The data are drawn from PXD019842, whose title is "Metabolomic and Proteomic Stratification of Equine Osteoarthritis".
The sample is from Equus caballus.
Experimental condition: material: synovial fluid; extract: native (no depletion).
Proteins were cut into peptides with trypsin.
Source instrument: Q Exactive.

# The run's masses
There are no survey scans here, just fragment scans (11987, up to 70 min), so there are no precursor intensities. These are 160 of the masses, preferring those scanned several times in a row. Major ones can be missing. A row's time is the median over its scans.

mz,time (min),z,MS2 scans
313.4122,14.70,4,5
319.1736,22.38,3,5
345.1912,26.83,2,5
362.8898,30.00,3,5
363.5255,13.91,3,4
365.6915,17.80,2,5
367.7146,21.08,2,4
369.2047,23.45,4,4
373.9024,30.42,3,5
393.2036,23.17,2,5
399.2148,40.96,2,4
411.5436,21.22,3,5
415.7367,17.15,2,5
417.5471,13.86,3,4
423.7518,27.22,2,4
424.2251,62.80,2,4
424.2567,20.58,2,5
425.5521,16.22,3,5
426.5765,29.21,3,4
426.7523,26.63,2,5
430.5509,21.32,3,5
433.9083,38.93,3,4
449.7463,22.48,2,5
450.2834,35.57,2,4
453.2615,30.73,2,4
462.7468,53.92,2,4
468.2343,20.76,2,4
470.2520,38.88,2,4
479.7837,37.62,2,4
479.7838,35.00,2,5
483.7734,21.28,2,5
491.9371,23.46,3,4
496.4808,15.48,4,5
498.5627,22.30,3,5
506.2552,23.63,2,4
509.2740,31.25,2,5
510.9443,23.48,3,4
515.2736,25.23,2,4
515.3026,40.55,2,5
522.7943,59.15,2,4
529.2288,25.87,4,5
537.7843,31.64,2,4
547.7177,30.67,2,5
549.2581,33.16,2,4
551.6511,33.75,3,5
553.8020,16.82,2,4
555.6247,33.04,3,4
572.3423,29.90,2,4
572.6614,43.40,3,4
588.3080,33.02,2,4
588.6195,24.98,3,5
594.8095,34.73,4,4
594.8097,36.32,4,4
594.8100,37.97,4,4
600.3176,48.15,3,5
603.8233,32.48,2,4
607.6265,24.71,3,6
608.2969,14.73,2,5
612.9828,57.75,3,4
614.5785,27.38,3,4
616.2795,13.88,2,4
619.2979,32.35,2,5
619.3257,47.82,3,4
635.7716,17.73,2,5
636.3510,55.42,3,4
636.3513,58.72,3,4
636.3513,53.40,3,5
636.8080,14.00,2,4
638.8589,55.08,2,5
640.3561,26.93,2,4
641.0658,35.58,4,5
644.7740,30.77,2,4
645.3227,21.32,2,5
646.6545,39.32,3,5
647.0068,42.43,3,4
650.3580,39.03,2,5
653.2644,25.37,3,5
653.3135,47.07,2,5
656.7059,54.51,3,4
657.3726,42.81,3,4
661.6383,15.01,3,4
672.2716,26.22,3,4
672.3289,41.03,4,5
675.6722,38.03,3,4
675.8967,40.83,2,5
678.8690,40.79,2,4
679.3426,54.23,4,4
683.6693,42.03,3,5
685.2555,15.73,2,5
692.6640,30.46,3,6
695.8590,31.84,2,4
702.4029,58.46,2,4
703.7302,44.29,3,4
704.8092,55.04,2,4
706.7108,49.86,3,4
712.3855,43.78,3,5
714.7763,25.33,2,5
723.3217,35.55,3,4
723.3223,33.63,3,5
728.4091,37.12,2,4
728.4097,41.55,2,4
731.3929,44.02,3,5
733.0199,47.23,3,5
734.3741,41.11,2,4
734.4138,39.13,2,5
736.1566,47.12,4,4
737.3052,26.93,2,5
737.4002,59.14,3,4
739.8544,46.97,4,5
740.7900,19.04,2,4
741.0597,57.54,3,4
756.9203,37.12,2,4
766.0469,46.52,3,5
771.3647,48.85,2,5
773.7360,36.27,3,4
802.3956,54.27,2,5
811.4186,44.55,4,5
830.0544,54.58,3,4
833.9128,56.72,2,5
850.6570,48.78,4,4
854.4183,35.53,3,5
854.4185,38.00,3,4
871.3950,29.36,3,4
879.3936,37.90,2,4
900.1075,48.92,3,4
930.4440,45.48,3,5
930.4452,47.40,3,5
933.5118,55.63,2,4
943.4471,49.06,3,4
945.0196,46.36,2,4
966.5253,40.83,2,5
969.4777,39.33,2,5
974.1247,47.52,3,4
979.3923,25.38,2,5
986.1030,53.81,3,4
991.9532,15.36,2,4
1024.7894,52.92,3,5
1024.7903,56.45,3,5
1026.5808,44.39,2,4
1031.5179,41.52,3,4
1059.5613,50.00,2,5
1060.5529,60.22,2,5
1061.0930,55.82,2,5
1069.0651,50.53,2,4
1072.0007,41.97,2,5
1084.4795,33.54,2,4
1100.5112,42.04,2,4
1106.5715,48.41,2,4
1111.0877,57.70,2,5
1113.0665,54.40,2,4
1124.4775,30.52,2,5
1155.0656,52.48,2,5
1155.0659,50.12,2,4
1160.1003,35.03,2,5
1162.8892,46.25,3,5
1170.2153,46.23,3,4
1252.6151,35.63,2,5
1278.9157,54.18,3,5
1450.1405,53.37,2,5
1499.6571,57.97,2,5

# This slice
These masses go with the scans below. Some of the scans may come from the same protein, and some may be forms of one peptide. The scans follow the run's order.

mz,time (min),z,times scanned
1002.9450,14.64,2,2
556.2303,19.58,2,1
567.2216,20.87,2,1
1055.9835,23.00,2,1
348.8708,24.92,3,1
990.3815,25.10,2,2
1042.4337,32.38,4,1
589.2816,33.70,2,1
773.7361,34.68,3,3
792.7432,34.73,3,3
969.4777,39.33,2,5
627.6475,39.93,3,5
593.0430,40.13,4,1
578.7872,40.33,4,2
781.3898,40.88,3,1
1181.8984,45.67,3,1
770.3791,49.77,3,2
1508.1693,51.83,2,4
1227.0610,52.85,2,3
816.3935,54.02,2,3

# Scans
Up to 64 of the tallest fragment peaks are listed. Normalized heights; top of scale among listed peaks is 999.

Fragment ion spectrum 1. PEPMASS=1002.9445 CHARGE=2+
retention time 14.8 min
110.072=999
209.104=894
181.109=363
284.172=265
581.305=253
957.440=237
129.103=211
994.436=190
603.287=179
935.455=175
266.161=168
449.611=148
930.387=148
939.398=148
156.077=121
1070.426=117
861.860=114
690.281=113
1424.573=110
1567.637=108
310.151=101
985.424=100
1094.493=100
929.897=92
Candidate: HATKDDNEHPQEPAEHK plus a sodium ion in place of a proton (+21.982 Da), site not determined 90%
Peaks accounted for:
  110.07 imm(H)
  129.10 y1-H2O+
  181.11 a2+
  209.10 b2+
  266.16 y2-H2O+
  284.17 y2+
  310.15 b3+
  581.31 y5+
  690.28 b6+
  929.90 b16++
  935.46 y8+
  994.44 prec-NH3++
  1070.43 b9+
  1424.57 b12+
  1567.64 y13+

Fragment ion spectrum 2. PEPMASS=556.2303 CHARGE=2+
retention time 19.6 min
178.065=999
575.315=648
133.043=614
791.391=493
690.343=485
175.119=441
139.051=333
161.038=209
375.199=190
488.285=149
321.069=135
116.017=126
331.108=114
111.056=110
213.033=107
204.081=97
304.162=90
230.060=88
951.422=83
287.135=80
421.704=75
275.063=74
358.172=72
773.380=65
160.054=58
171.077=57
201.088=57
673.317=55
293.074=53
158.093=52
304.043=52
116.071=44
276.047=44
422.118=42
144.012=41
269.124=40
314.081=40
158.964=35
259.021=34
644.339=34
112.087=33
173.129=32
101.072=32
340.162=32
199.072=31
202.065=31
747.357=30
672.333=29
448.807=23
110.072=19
Candidate: C(cam)C(cam)TDSLAER 99%
Peaks accounted for:
  112.09 imm(R-NH3)
  133.04 a1+
  158.09 y1-NH3+
  175.12 y1+
  201.09 internal AE
  287.14 y2-NH3+
  293.07 a2+
  304.16 y2+
  321.07 b2+
  358.17 y3-NH3+
  375.20 y3+
  422.12 b3+
  488.29 y4+
  575.32 y5+
  672.33 y6-H2O+
  673.32 y6-NH3+
  690.34 y6+
  773.38 y7-H2O+
  791.39 y7+
  951.42 y8+

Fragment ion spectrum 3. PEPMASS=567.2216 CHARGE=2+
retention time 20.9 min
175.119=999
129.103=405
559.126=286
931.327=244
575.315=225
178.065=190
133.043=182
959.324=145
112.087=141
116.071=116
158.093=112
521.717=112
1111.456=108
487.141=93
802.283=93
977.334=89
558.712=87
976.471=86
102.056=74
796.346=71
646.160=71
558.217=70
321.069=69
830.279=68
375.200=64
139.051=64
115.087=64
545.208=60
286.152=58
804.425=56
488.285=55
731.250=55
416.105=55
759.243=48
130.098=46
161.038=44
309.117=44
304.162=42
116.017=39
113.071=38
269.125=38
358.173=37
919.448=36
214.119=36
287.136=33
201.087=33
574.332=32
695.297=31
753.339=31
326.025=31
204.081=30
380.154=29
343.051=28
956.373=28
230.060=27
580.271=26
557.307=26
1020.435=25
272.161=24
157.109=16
Against scan 2, the neutral mass is about 21.98 Da heavier. The peaks in common include scan 2's b2+, y1+, y2+, y3+, y4+ and y5+.
Candidate: C(cam)C(cam)TDSLAER and a sodium ion in place of a proton (+21.982 Da), position not fixed by the fragments 90%
Peaks accounted for:
  102.06 imm(E)
  112.09 imm(R-NH3)
  133.04 a1+
  157.11 y1-H2O+
  158.09 y1-NH3+
  175.12 y1+
  201.09 internal AE
  272.16 internal SLA
  286.15 y2-H2O+
  287.14 y2-NH3+
  304.16 y2+
  321.07 b2+
  358.17 y3-NH3+
  375.20 y3+
  488.29 y4+
  557.31 y5-H2O+
  558.22 prec-H2O++
  558.71 prec-NH3++
  559.13 b4+
  575.32 y5+
  646.16 b5+
  695.30 y6-NH3+
  731.25 a6+
  759.24 b6+
  796.35 y7-NH3+
  802.28 a7+
  830.28 b7+
  931.33 a8+
  956.37 y8-NH3+
  959.32 b8+

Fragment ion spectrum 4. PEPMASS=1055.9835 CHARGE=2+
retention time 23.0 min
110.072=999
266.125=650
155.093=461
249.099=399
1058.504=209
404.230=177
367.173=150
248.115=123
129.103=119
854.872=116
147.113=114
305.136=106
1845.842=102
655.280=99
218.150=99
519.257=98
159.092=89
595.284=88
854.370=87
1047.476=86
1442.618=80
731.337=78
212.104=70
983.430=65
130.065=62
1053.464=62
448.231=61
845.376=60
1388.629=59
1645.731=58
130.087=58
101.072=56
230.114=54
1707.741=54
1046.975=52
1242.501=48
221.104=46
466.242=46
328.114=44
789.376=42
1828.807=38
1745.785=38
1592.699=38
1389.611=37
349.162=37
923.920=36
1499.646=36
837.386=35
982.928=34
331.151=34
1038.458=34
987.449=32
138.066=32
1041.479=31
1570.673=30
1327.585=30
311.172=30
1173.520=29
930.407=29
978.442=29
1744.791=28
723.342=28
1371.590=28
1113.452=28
Candidate: HQTVEQNTDGRNPDDWAK 99%
Peaks accounted for:
  101.07 imm(Q)
  110.07 imm(H)
  129.10 y1-H2O+
  130.09 y1-NH3+
  147.11 y1+
  159.09 imm(W)
  212.10 internal NP
  218.15 y2+
  230.11 internal QT
  248.12 b2-H2O+
  249.10 b2-NH3+
  266.13 b2+
  328.11 internal PDD
  349.16 b3-H2O+
  367.17 b3+
  404.23 y3+
  448.23 b4-H2O+
  466.24 b4+
  519.26 y4+
  595.28 b5+
  723.34 b6+
  731.34 y6+
  837.39 b7+
  845.38 y7+
  854.37 b15++
  854.87 b15++ 13C
  978.44 y17-H2O++
  982.93 b17++
  983.43 b17++ 13C
  987.45 y17++
  1041.48 y9-NH3+
  1046.98 prec-H2O++
  1047.48 prec-NH3++
  1053.46 b9+
  1058.50 y9+
  1173.52 y10+
  1371.59 y12-NH3+
  1388.63 y12+
  1499.65 y13-NH3+
  1592.70 b14+
  1645.73 y14+
  1707.74 b15+
  1744.79 y15+
  1745.79 y15+ 13C
  1828.81 y16-NH3+
  1845.84 y16+

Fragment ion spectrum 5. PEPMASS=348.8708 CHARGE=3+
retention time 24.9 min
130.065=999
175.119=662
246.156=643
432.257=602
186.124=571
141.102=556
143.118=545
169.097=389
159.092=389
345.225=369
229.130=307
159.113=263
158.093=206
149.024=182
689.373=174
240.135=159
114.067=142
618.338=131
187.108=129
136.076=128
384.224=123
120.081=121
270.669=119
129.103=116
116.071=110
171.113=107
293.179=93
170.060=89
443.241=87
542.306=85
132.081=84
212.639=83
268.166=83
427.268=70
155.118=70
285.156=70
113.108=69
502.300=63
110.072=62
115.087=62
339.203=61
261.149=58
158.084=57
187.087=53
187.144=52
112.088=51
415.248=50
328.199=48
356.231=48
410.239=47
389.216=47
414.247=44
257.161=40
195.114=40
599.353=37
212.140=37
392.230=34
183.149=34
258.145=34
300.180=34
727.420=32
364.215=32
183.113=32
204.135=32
Candidate: (cam)-AVKAWSVAR 60% or AVK(cam)AWSVAR 30%
Too few site-determining ions to place the modification firmly.
Peaks accounted for (best match):
  112.09 imm(R-NH3)
  158.09 y1-NH3+
  159.09 imm(W)
  175.12 y1+
  229.13 y2-NH3+
  240.14 internal SVA-H2O
  246.16 y2+
  258.15 internal SVA
  328.20 y3-NH3+
  339.20 b3-NH3+
  345.23 y3+
  356.23 b3+
  410.24 b4-NH3+
  414.25 y4-H2O+
  427.27 b4+
  432.26 y4+
  618.34 y5+
  689.37 y6+

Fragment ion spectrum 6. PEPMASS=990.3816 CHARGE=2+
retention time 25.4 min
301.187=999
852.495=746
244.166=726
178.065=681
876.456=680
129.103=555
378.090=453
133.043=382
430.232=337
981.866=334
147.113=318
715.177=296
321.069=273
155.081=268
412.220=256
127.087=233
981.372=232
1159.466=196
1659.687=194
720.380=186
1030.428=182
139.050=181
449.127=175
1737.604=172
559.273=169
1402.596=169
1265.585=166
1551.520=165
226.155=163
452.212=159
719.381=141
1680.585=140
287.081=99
Candidate: C(cam)C(cam)GAEDKEAC(cam)FAEEGPK + a sodium ion in place of a proton (+21.982 Da) (site open) 90%
Peaks accounted for:
  127.09 internal GP-CO
  129.10 y1-H2O+
  133.04 a1+
  147.11 y1+
  155.08 internal GP
  226.16 y2-H2O+
  244.17 y2+
  301.19 y3+
  321.07 b2+
  378.09 b3+
  412.22 y4-H2O+
  430.23 y4+
  449.13 b4+
  559.27 y5+
  715.18 b6+
  981.37 prec-H2O++
  981.87 prec-NH3++
  1265.59 y11+
  1402.60 y12+
  1659.69 y15+

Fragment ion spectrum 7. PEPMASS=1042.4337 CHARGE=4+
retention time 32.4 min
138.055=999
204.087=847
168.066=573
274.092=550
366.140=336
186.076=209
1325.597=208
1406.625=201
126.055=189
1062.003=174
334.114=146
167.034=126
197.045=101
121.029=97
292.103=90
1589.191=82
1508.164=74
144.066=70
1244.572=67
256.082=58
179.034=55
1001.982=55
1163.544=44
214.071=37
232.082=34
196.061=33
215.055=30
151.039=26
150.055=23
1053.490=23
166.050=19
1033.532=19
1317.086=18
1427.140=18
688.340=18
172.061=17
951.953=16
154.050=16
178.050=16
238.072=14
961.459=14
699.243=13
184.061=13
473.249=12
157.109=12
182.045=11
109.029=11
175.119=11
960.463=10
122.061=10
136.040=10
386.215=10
Candidate: unknown

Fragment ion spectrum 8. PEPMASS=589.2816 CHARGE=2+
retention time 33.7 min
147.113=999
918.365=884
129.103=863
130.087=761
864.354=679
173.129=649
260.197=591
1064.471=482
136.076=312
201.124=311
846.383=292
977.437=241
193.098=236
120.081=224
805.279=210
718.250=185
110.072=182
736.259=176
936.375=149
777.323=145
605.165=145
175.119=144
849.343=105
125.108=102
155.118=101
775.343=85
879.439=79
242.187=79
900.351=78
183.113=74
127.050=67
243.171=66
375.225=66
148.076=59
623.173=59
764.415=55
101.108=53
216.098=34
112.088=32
Candidate: LSISGC(cam)YDLK, carrying a sodium ion in place of a proton (+21.982 Da) at an undetermined site 90%
Peaks accounted for:
  101.11 imm(K)
  129.10 y1-H2O+
  130.09 y1-NH3+
  136.08 imm(Y)
  147.11 y1+
  173.13 a2+
  183.11 b2-H2O+
  201.12 b2+
  242.19 y2-H2O+
  243.17 y2-NH3+
  260.20 y2+
  777.32 y6+
  864.35 y7+
  900.35 b8-H2O+
  918.37 b8+
  977.44 y8+
  1064.47 y9+

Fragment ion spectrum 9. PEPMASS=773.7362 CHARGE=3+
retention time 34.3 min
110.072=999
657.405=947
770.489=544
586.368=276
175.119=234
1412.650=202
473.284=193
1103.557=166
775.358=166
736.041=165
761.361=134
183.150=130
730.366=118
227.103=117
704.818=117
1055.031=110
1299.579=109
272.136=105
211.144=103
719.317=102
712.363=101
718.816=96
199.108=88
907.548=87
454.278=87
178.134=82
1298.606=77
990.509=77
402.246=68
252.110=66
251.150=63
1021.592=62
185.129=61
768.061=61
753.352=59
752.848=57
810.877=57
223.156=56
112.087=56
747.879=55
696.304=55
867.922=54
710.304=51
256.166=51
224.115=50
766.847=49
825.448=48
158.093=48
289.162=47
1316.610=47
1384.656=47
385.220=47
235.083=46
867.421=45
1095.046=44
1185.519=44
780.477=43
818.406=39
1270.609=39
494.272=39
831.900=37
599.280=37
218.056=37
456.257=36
Candidate: LPESERLPC(cam)SENHLALALNR 99%
Peaks accounted for:
  110.07 imm(H)
  112.09 imm(R-NH3)
  158.09 y1-NH3+
  175.12 y1+
  183.15 a2+
  185.13 internal LA
  199.11 internal PE-CO
  211.14 b2+
  223.16 internal HL-CO
  224.12 internal NH-CO
  227.10 internal PE
  251.15 internal HL
  252.11 internal NH
  256.17 internal ALA
  272.14 y2-NH3+
  289.16 y2+
  385.22 y3-NH3+
  402.25 y3+
  454.28 y8++
  456.26 y4-NH3+
  473.28 y4+
  586.37 y5+
  599.28 internal PESER
  657.41 y6+
  712.36 b6+
  736.04 y19+++
  747.88 y13++
  766.85 b13-NH3++
  768.06 prec-NH3+++
  770.49 y7+
  775.36 b13++
  825.45 b7+
  831.90 b14++
  867.42 b15++
  867.92 b15++ 13C
  907.55 y8+
  990.51 y17++
  1021.59 y9+
  1055.03 y18++
  1095.05 y19-NH3++
  1103.56 y19++
  1270.61 a11+
  1298.61 b11+
  1384.66 a12+
  1412.65 b12+

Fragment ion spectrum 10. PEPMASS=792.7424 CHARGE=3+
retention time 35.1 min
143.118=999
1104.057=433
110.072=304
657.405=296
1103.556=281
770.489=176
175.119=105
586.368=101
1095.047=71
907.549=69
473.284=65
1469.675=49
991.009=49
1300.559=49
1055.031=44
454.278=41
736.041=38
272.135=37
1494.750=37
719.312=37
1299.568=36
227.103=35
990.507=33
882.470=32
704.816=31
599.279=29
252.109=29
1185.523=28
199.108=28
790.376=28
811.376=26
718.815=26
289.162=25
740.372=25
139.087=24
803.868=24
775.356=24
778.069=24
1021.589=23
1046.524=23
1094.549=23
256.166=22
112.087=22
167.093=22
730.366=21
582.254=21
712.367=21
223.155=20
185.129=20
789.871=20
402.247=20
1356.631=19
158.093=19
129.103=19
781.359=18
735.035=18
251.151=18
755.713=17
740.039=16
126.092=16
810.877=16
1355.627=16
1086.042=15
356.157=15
Against scan 9, the neutral mass is about 57.02 Da heavier. The peaks in common include that scan's y7+, y8+, y8++, y9+, y17++, y18++, y19++ and y19+++. Shifted by that mass, divided by the ion's charge: scan 9's b7+ to 882.47, b11+ to 1355.63, b12+ to 1469.68, b13++ to 803.87.
Candidate: (cam)-LPESERLPC(cam)SENHLALALNR 90%
Peaks accounted for:
  110.07 imm(H)
  112.09 imm(R-NH3)
  143.12 a1+
  158.09 y1-NH3+
  175.12 y1+
  185.13 internal LA
  199.11 internal PE-CO
  223.16 internal HL-CO
  227.10 internal PE
  251.15 internal HL
  252.11 internal NH
  256.17 internal ALA
  272.14 y2-NH3+
  289.16 y2+
  402.25 y3+
  454.28 y8++
  473.28 y4+
  586.37 y5+
  599.28 internal PESER
  657.41 y6+
  712.37 internal PESERL
  736.04 y19+++
  770.49 y7+
  803.87 b13++
  882.47 b7+
  907.55 y8+
  990.51 y17++
  991.01 y17++ 13C
  1021.59 y9+
  1046.52 y18-NH3++
  1055.03 y18++
  1094.55 y19-H2O++
  1095.05 y19-NH3++
  1103.56 y19++
  1104.06 y19++ 13C
  1355.63 b11+
  1356.63 b11+ 13C
  1469.68 b12+
  1494.75 y13+

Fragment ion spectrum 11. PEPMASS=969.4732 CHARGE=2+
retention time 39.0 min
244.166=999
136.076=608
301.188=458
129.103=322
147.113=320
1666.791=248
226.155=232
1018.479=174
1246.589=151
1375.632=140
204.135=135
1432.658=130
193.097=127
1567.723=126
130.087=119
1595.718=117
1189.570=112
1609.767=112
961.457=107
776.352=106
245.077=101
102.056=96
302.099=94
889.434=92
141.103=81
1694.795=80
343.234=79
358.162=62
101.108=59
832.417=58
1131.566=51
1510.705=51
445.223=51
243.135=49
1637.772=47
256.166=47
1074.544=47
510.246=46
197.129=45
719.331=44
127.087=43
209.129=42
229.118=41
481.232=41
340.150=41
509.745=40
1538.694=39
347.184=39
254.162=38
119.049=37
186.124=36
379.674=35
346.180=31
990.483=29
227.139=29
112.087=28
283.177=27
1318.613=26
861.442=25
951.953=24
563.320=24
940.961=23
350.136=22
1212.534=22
Candidate: RPC(cam)FSALE(cam)LDEGYVPK 20% or RPC(cam)FSALELD(cam)EGYVPK 5% or RPC(cam)FSALELDE(cam)GYVPK 5%
Too few site-determining ions to place the modification firmly.
Peaks accounted for (best match):
  101.11 imm(K)
  102.06 imm(E)
  112.09 imm(R-NH3)
  129.10 y1-H2O+
  130.09 y1-NH3+
  136.08 imm(Y)
  147.11 y1+
  197.13 internal VP
  226.16 y2-H2O+
  227.14 y2-NH3+
  229.12 internal LD
  244.17 y2+
  245.08 internal DE
  254.16 b2+
  302.10 internal DEG
  340.15 internal LDE-H2O
  343.23 y3+
  350.14 internal EGY
  358.16 internal LDE
  509.75 b8++
  510.25 b8++ 13C
  563.32 y5+
  719.33 b6+
  832.42 b7+
  990.48 a8+
  1018.48 b8+
  1131.57 b9+
  1246.59 b10+
  1375.63 b11+
  1432.66 b12+
  1567.72 a13+
  1595.72 b13+
  1666.79 y14-H2O+
  1694.80 b14+

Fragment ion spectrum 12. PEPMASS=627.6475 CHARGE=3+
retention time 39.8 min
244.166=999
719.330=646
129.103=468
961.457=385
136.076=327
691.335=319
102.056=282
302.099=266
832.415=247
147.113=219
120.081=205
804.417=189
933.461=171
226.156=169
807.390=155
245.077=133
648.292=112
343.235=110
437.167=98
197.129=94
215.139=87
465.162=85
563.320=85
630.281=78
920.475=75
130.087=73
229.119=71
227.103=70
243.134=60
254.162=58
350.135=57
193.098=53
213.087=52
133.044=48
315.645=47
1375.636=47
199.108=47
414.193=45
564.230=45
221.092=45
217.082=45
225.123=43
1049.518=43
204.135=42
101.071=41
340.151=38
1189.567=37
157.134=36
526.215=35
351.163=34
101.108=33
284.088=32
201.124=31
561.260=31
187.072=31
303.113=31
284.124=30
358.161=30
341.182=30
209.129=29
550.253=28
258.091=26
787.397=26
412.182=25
Candidate: RPC(cam)FSALELDEGYVPK 99%
Peaks accounted for:
  101.11 imm(K)
  102.06 imm(E)
  120.08 imm(F)
  129.10 y1-H2O+
  130.09 y1-NH3+
  133.04 imm(C(cam))
  136.08 imm(Y)
  147.11 y1+
  187.07 internal EG
  193.10 internal GY-CO
  197.13 internal VP
  201.12 internal LD-CO
  215.14 internal LE-CO
  217.08 internal DE-CO
  221.09 internal GY
  225.12 internal LE-H2O
  226.16 y2-H2O+
  229.12 internal LD
  243.13 internal LE
  244.17 y2+
  245.08 internal DE
  254.16 b2+
  258.09 internal PC(cam)
  284.09 internal DEG-H2O
  302.10 internal DEG
  315.65 b5-H2O++
  340.15 internal ELD-H2O
  343.24 y3+
  350.14 internal EGY
  351.16 b6-H2O++
  358.16 internal ELD
  414.19 b3+
  465.16 internal DEGY
  561.26 b4+
  563.32 y5+
  630.28 b5-H2O+
  648.29 b5+
  691.34 a6+
  719.33 b6+
  804.42 a7+
  807.39 y7+
  832.42 b7+
  920.48 y8+
  933.46 a8+
  961.46 b8+
  1049.52 y9+
  1189.57 b10+
  1375.64 b12+

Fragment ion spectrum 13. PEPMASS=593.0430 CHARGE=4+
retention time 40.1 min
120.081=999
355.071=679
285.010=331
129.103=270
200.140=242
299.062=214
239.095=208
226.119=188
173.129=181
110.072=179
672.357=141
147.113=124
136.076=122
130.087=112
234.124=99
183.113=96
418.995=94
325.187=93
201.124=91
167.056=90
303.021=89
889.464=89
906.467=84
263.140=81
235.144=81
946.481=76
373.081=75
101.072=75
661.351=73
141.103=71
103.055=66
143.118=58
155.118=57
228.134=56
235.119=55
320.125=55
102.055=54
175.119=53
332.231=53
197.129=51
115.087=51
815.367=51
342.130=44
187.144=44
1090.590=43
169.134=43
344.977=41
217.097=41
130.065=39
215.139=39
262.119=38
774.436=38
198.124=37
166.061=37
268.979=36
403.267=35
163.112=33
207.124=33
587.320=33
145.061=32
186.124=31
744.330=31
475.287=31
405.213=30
Candidate: NLYHSEAFSINFGDIEEAK(cam)K 65% or NLYHSEAFSINFGDIE(cam)EAKK 5%
Too few site-determining ions to place the modification firmly.
Peaks accounted for (best match):
  102.06 imm(E)
  110.07 imm(H)
  120.08 imm(F)
  129.10 y1-H2O+
  130.09 y1-NH3+
  136.08 imm(Y)
  147.11 y1+
  200.14 a2+
  228.13 b2+
  320.13 internal FGD
  332.23 y2+
  403.27 y3+
  661.35 y5+
  744.33 b6+
  774.44 y6+
  815.37 b7+
  889.46 y7+
  946.48 y8+

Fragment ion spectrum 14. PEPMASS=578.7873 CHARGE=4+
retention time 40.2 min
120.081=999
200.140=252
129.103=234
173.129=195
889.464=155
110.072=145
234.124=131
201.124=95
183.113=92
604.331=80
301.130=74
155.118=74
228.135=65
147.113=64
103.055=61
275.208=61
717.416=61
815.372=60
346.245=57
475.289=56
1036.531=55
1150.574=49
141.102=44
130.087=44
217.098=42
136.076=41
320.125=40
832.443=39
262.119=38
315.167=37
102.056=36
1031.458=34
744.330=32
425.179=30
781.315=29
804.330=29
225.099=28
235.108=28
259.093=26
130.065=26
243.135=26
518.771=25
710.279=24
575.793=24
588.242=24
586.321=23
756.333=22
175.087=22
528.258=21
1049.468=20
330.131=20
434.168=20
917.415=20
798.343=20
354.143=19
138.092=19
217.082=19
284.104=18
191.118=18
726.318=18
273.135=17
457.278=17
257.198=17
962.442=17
Candidate: NLYHSEAFSINFGDIEEAKK 99%
Peaks accounted for:
  102.06 imm(E)
  110.07 imm(H)
  120.08 imm(F)
  129.10 y1-H2O+
  130.09 y1-NH3+
  136.08 imm(Y)
  147.11 y1+
  173.13 internal SI-CO
  183.11 internal SI-H2O
  200.14 a2+
  201.12 internal SI
  217.08 internal SE
  217.10 internal FS-H2O
  225.10 internal HS
  228.14 b2+
  234.12 internal NF-CO
  235.11 internal FS
  243.14 internal IE
  257.20 y2-H2O+
  259.09 internal EE
  262.12 internal NF
  273.14 internal YH-CO
  275.21 y2+
  301.13 internal YH
  315.17 internal SIN
  320.13 internal FGD
  330.13 internal EEA
  346.25 y3+
  354.14 internal HSE
  425.18 internal HSEA
  434.17 internal NFGD
  457.28 y4-H2O+
  475.29 y4+
  518.77 y9++
  528.26 b4+
  575.79 y10++
  586.32 y5-H2O+
  604.33 y5+
  717.42 y6+
  726.32 b6-H2O+
  744.33 b6+
  798.34 b7-NH3+
  815.37 b7+
  832.44 y7+
  889.46 y8+
  962.44 b8+
  1031.46 b9-H2O+
  1036.53 y9+
  1049.47 b9+
  1150.57 y10+

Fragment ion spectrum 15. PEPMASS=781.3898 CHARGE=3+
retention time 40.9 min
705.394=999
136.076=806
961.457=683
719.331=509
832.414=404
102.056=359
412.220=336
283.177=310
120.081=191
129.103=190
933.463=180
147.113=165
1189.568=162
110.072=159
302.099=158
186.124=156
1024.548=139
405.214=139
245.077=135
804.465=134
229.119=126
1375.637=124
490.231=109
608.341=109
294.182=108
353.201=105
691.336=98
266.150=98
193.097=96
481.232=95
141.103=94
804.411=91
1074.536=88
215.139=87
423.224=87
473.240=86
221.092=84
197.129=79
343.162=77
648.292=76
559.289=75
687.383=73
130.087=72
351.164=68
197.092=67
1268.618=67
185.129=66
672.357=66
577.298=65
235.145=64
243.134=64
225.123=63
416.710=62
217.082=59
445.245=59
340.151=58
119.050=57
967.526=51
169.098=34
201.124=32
Compared with scan 12, this peptide measures about 461.23 Da heavier. Shared peaks include scan 12's b5+, b6+, b7+, b8+, b10+, b12+ and y1+. Moved by the same mass: scan 12's y2+ to 705.39 (y5+ here), y3+ to 804.47 (y6+ here), y5+ to 1024.55 (y8+ here), y7+ to 1268.62 (y10+ here).
Candidate: RPC(cam)FSALELDEGYVPK(cam)EFK 75%
Peaks accounted for:
  102.06 imm(E)
  120.08 imm(F)
  129.10 y1-H2O+
  130.09 y1-NH3+
  136.08 imm(Y)
  147.11 y1+
  185.13 internal AL
  193.10 internal GY-CO
  197.13 internal VP
  201.12 internal LD-CO
  215.14 internal LE-CO
  217.08 internal DE-CO
  221.09 internal GY
  225.12 internal LE-H2O
  229.12 internal LD
  243.13 internal LE
  245.08 internal DE
  283.18 internal PK(cam)
  294.18 y2+
  302.10 internal DEG
  351.16 b6-H2O++
  353.20 y5++
  405.21 y3-H2O+
  412.22 internal PK(cam)E
  416.71 b7++
  423.22 y3+
  481.23 b8++
  559.29 internal PK(cam)EF
  577.30 y9++
  608.34 y4+
  648.29 b5+
  687.38 y5-H2O+
  691.34 a6+
  705.39 y5+
  719.33 b6+
  804.47 y6+
  832.41 b7+
  933.46 a8+
  961.46 b8+
  967.53 y7+
  1024.55 y8+
  1074.54 b9+
  1189.57 b10+
  1268.62 y10+
  1375.64 b12+

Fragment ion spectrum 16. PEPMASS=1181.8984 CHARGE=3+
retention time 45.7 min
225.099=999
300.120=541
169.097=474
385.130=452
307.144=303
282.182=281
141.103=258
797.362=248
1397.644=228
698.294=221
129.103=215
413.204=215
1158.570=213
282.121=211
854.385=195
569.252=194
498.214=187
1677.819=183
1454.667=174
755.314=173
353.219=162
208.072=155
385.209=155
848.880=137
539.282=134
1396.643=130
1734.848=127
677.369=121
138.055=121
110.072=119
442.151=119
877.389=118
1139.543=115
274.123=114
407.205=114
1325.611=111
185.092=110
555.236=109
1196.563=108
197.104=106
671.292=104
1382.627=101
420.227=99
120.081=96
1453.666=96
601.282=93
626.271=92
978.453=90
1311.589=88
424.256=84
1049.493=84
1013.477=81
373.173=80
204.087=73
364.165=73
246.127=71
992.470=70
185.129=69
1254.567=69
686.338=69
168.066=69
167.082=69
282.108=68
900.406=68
Candidate: SHC(cam)IAEVK(cam)EDDLPSDLPALAADFAEDKEIC(cam)K 15% or SHC(cam)IAEVKE(cam)DDLPSDLPALAADFAEDKEIC(cam)K 10% or SHC(cam)IAE(cam)VKEDDLPSDLPALAADFAEDKEIC(cam)K 10% or SHC(cam)IAEVKEDDLPSDLPALAADFAE(cam)DKEIC(cam)K 10%
Too few site-determining ions to place the modification firmly.
Peaks accounted for (best match):
  110.07 imm(H)
  120.08 imm(F)
  129.10 y1-H2O+
  141.10 internal PA-CO
  167.08 internal PS-H2O
  169.10 internal PA
  185.09 internal PS
  185.13 internal IA
  197.10 a2+
  225.10 b2+
  246.13 internal C(cam)I-CO
  274.12 internal C(cam)I
  282.11 internal PSD-H2O
  282.18 internal LPA
  300.12 internal PSD
  307.14 y2+
  353.22 internal PALA
  373.17 internal EDK
  385.13 b3+
  413.20 internal DLPS
  420.23 y3+
  424.26 internal PALAA
  498.21 b4+
  539.28 internal PALAAD
  569.25 b5+
  671.29 b11++
  677.37 y5+
  698.29 b6+
  797.36 b7+
  877.39 b15++
  992.47 y8+
  1139.54 y9+
  1254.57 y10+
  1325.61 y11+
  1396.64 y12+
  1454.67 b12+
  1677.82 y15+

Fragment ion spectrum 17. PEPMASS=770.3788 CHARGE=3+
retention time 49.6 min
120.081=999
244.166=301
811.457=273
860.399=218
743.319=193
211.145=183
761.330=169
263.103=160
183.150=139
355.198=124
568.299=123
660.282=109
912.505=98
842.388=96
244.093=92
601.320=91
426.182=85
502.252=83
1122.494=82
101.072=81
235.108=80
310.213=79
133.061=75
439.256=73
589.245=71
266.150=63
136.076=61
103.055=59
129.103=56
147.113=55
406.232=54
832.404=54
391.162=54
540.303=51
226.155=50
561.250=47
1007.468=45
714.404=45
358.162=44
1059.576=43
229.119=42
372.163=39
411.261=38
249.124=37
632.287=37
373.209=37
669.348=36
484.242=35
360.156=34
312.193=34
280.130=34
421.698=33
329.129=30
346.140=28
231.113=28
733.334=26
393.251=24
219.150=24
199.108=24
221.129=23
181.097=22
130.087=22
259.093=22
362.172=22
Candidate: PPAC(cam)YATVFDQFTPLVEEPK 99%
Peaks accounted for:
  101.07 imm(Q)
  120.08 imm(F)
  129.10 y1-H2O+
  130.09 y1-NH3+
  136.08 imm(Y)
  147.11 y1+
  181.10 internal TP-H2O
  183.15 internal PL-CO
  199.11 internal TP
  211.15 internal PL
  221.13 internal FT-CO
  226.16 y2-H2O+
  229.12 internal VE
  231.11 internal FT-H2O
  235.11 internal YA
  244.09 internal DQ
  244.17 y2+
  249.12 internal FT
  259.09 internal EE
  263.10 internal FD
  266.15 b3+
  310.21 internal PLV
  312.19 internal TPL
  329.13 internal PAC(cam)
  355.20 y3-H2O+
  358.16 internal VEE
  362.17 internal VFD
  373.21 y3+
  391.16 internal FDQ
  406.23 y7++
  411.26 internal TPLV
  426.18 b4+
  439.26 internal PLVE
  484.24 y4-H2O+
  502.25 y4+
  561.25 a5+
  568.30 internal PLVEE
  589.25 b5+
  601.32 y5+
  632.29 a6+
  660.28 b6+
  714.40 y6+
  733.33 a7+
  743.32 b7-H2O+
  761.33 b7+
  811.46 y7+
  832.40 a8+
  842.39 b8-H2O+
  860.40 b8+
  912.51 y8+
  1007.47 b9+
  1059.58 y9+
  1122.49 b10+

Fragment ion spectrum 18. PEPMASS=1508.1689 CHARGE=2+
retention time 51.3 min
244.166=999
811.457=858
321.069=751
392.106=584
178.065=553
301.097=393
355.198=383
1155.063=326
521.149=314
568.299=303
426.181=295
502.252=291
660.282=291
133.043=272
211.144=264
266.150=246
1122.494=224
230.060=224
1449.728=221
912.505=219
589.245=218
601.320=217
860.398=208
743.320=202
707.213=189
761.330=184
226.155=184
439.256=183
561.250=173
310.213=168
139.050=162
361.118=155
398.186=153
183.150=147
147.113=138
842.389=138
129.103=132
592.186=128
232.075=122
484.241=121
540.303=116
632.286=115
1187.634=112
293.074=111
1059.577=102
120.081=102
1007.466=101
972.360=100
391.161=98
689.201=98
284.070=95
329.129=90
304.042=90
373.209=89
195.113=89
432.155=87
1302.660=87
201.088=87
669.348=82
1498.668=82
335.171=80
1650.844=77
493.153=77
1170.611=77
Relative to scan 17, this peptide measures about 706.21 Da heavier. Recurring here: that scan's y1+, y2+, y3+, y4+, y5+, y7+, y8+ and y9+. Moved by the same mass: that scan's b3+ to 972.36 (b9+ here).
Candidate: C(cam)C(cam)AEADPPAC(cam)YATVFDQFTPLVEEPK 99%
Peaks accounted for:
  120.08 imm(F)
  129.10 y1-H2O+
  133.04 a1+
  147.11 y1+
  183.15 internal PL-CO
  195.11 internal PP
  201.09 internal AE
  211.14 internal PL
  226.16 y2-H2O+
  232.08 internal C(cam)A
  244.17 y2+
  266.15 internal PPA
  293.07 a2+
  310.21 internal PLV
  321.07 b2+
  329.13 internal PAC(cam)
  355.20 y3-H2O+
  361.12 internal C(cam)AE
  373.21 y3+
  391.16 internal FDQ
  392.11 b3+
  426.18 internal PPAC(cam)
  432.16 internal C(cam)AEA
  439.26 internal PLVE
  484.24 y4-H2O+
  493.15 a4+
  502.25 y4+
  521.15 b4+
  568.30 internal PLVEE
  589.25 internal PPAC(cam)Y
  592.19 b5+
  601.32 y5+
  660.28 internal PPAC(cam)YA
  689.20 b6-H2O+
  707.21 b6+
  811.46 y7+
  912.51 y8+
  972.36 b9+
  1059.58 y9+
  1155.06 y20++
  1170.61 y10-NH3+
  1187.63 y10+
  1302.66 y11+
  1449.73 y12+

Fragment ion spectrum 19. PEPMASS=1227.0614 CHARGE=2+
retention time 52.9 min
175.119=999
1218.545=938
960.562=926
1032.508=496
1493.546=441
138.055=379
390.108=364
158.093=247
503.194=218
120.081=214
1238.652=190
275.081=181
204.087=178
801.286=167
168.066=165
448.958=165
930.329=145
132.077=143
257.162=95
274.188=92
Candidate: NC(cam)DLFEEVGEYDFQNALIVR with a sodium ion in place of a proton (+21.982 Da) (unlocalised) 40%
Peaks accounted for:
  120.08 imm(F)
  158.09 y1-NH3+
  175.12 y1+
  257.16 y2-NH3+
  274.19 y2+
  275.08 b2+
  390.11 b3+
  503.19 b4+
  801.29 b6+
  930.33 b7+
  960.56 y8+
  1032.51 y17++
  1218.55 prec-NH3++
  1238.65 y10+
  1493.55 b12+

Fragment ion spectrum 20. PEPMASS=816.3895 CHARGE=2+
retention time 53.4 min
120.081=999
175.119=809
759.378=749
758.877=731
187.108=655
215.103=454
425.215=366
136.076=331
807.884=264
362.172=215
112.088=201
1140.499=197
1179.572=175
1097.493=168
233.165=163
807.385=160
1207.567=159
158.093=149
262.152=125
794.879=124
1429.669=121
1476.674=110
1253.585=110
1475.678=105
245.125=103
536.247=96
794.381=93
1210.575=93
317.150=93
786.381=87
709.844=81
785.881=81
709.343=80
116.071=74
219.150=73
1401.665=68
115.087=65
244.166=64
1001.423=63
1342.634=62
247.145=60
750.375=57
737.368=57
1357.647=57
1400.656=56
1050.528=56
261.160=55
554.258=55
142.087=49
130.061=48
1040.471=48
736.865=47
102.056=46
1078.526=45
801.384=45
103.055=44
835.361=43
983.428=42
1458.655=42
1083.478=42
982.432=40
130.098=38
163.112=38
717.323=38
Candidate: unknown

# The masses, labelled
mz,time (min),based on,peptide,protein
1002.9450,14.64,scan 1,HATKDDNEHPQEPAEHK + a sodium ion in place of a proton (+21.982 Da) (site open),SERPINA1
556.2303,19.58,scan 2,C(cam)C(cam)TDSLAER,ALB
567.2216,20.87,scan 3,C(cam)C(cam)TDSLAER + a sodium ion in place of a proton (+21.982 Da) (site open),ALB
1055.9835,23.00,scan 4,HQTVEQNTDGRNPDDWAK,TF
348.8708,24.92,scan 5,(cam)-AVKAWSVAR (site uncertain),ALB
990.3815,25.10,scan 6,"C(cam)C(cam)GAEDKEAC(cam)FAEEGPK, carrying a sodium ion in place of a proton (+21.982 Da) at an undetermined site",a variant or close relative of ALB
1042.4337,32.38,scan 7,unknown,-
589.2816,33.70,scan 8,"LSISGC(cam)YDLK plus a sodium ion in place of a proton (+21.982 Da), site not determined",SERPINA1
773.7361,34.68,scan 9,LPESERLPC(cam)SENHLALALNR,ALB
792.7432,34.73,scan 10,(cam)-LPESERLPC(cam)SENHLALALNR,ALB
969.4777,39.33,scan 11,RPC(cam)FSALE(cam)LDEGYVPK (only a guess),"ALB, if the peptide is right"
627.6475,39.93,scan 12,RPC(cam)FSALELDEGYVPK,ALB
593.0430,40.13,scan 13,NLYHSEAFSINFGDIEEAK(cam)K (uncertain),"a variant or close relative of SERPINA1, if the peptide is right"
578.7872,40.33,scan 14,NLYHSEAFSINFGDIEEAKK,a variant or close relative of SERPINA1
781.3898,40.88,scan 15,RPC(cam)FSALELDEGYVPK(cam)EFK (uncertain),"ALB, if the peptide is right"
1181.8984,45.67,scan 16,SHC(cam)IAEVK(cam)EDDLPSDLPALAADFAEDKEIC(cam)K (only a guess),"ALB, if the peptide is right"
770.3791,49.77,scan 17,PPAC(cam)YATVFDQFTPLVEEPK,a variant or close relative of ALB
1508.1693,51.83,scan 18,C(cam)C(cam)AEADPPAC(cam)YATVFDQFTPLVEEPK,a variant or close relative of ALB
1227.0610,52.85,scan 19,NC(cam)DLFEEVGEYDFQNALIVR with a sodium ion in place of a proton (+21.982 Da); the site is not settled (only a guess),"ALB, if the peptide is right"
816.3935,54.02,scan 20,unknown,-

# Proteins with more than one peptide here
- Scans 1, 8 and 14: 3 peptides of Serpin family A member 1 (SERPINA1, F7CYP1) or of its close relatives. Scan 13 may belong here too.
- Scans 2, 3, 5, 6, 9, 10, 12, 17 and 18: 7 peptides of Albumin (ALB, P35747) or of its close relatives. Scans 11, 15, 16 and 19 may belong here too.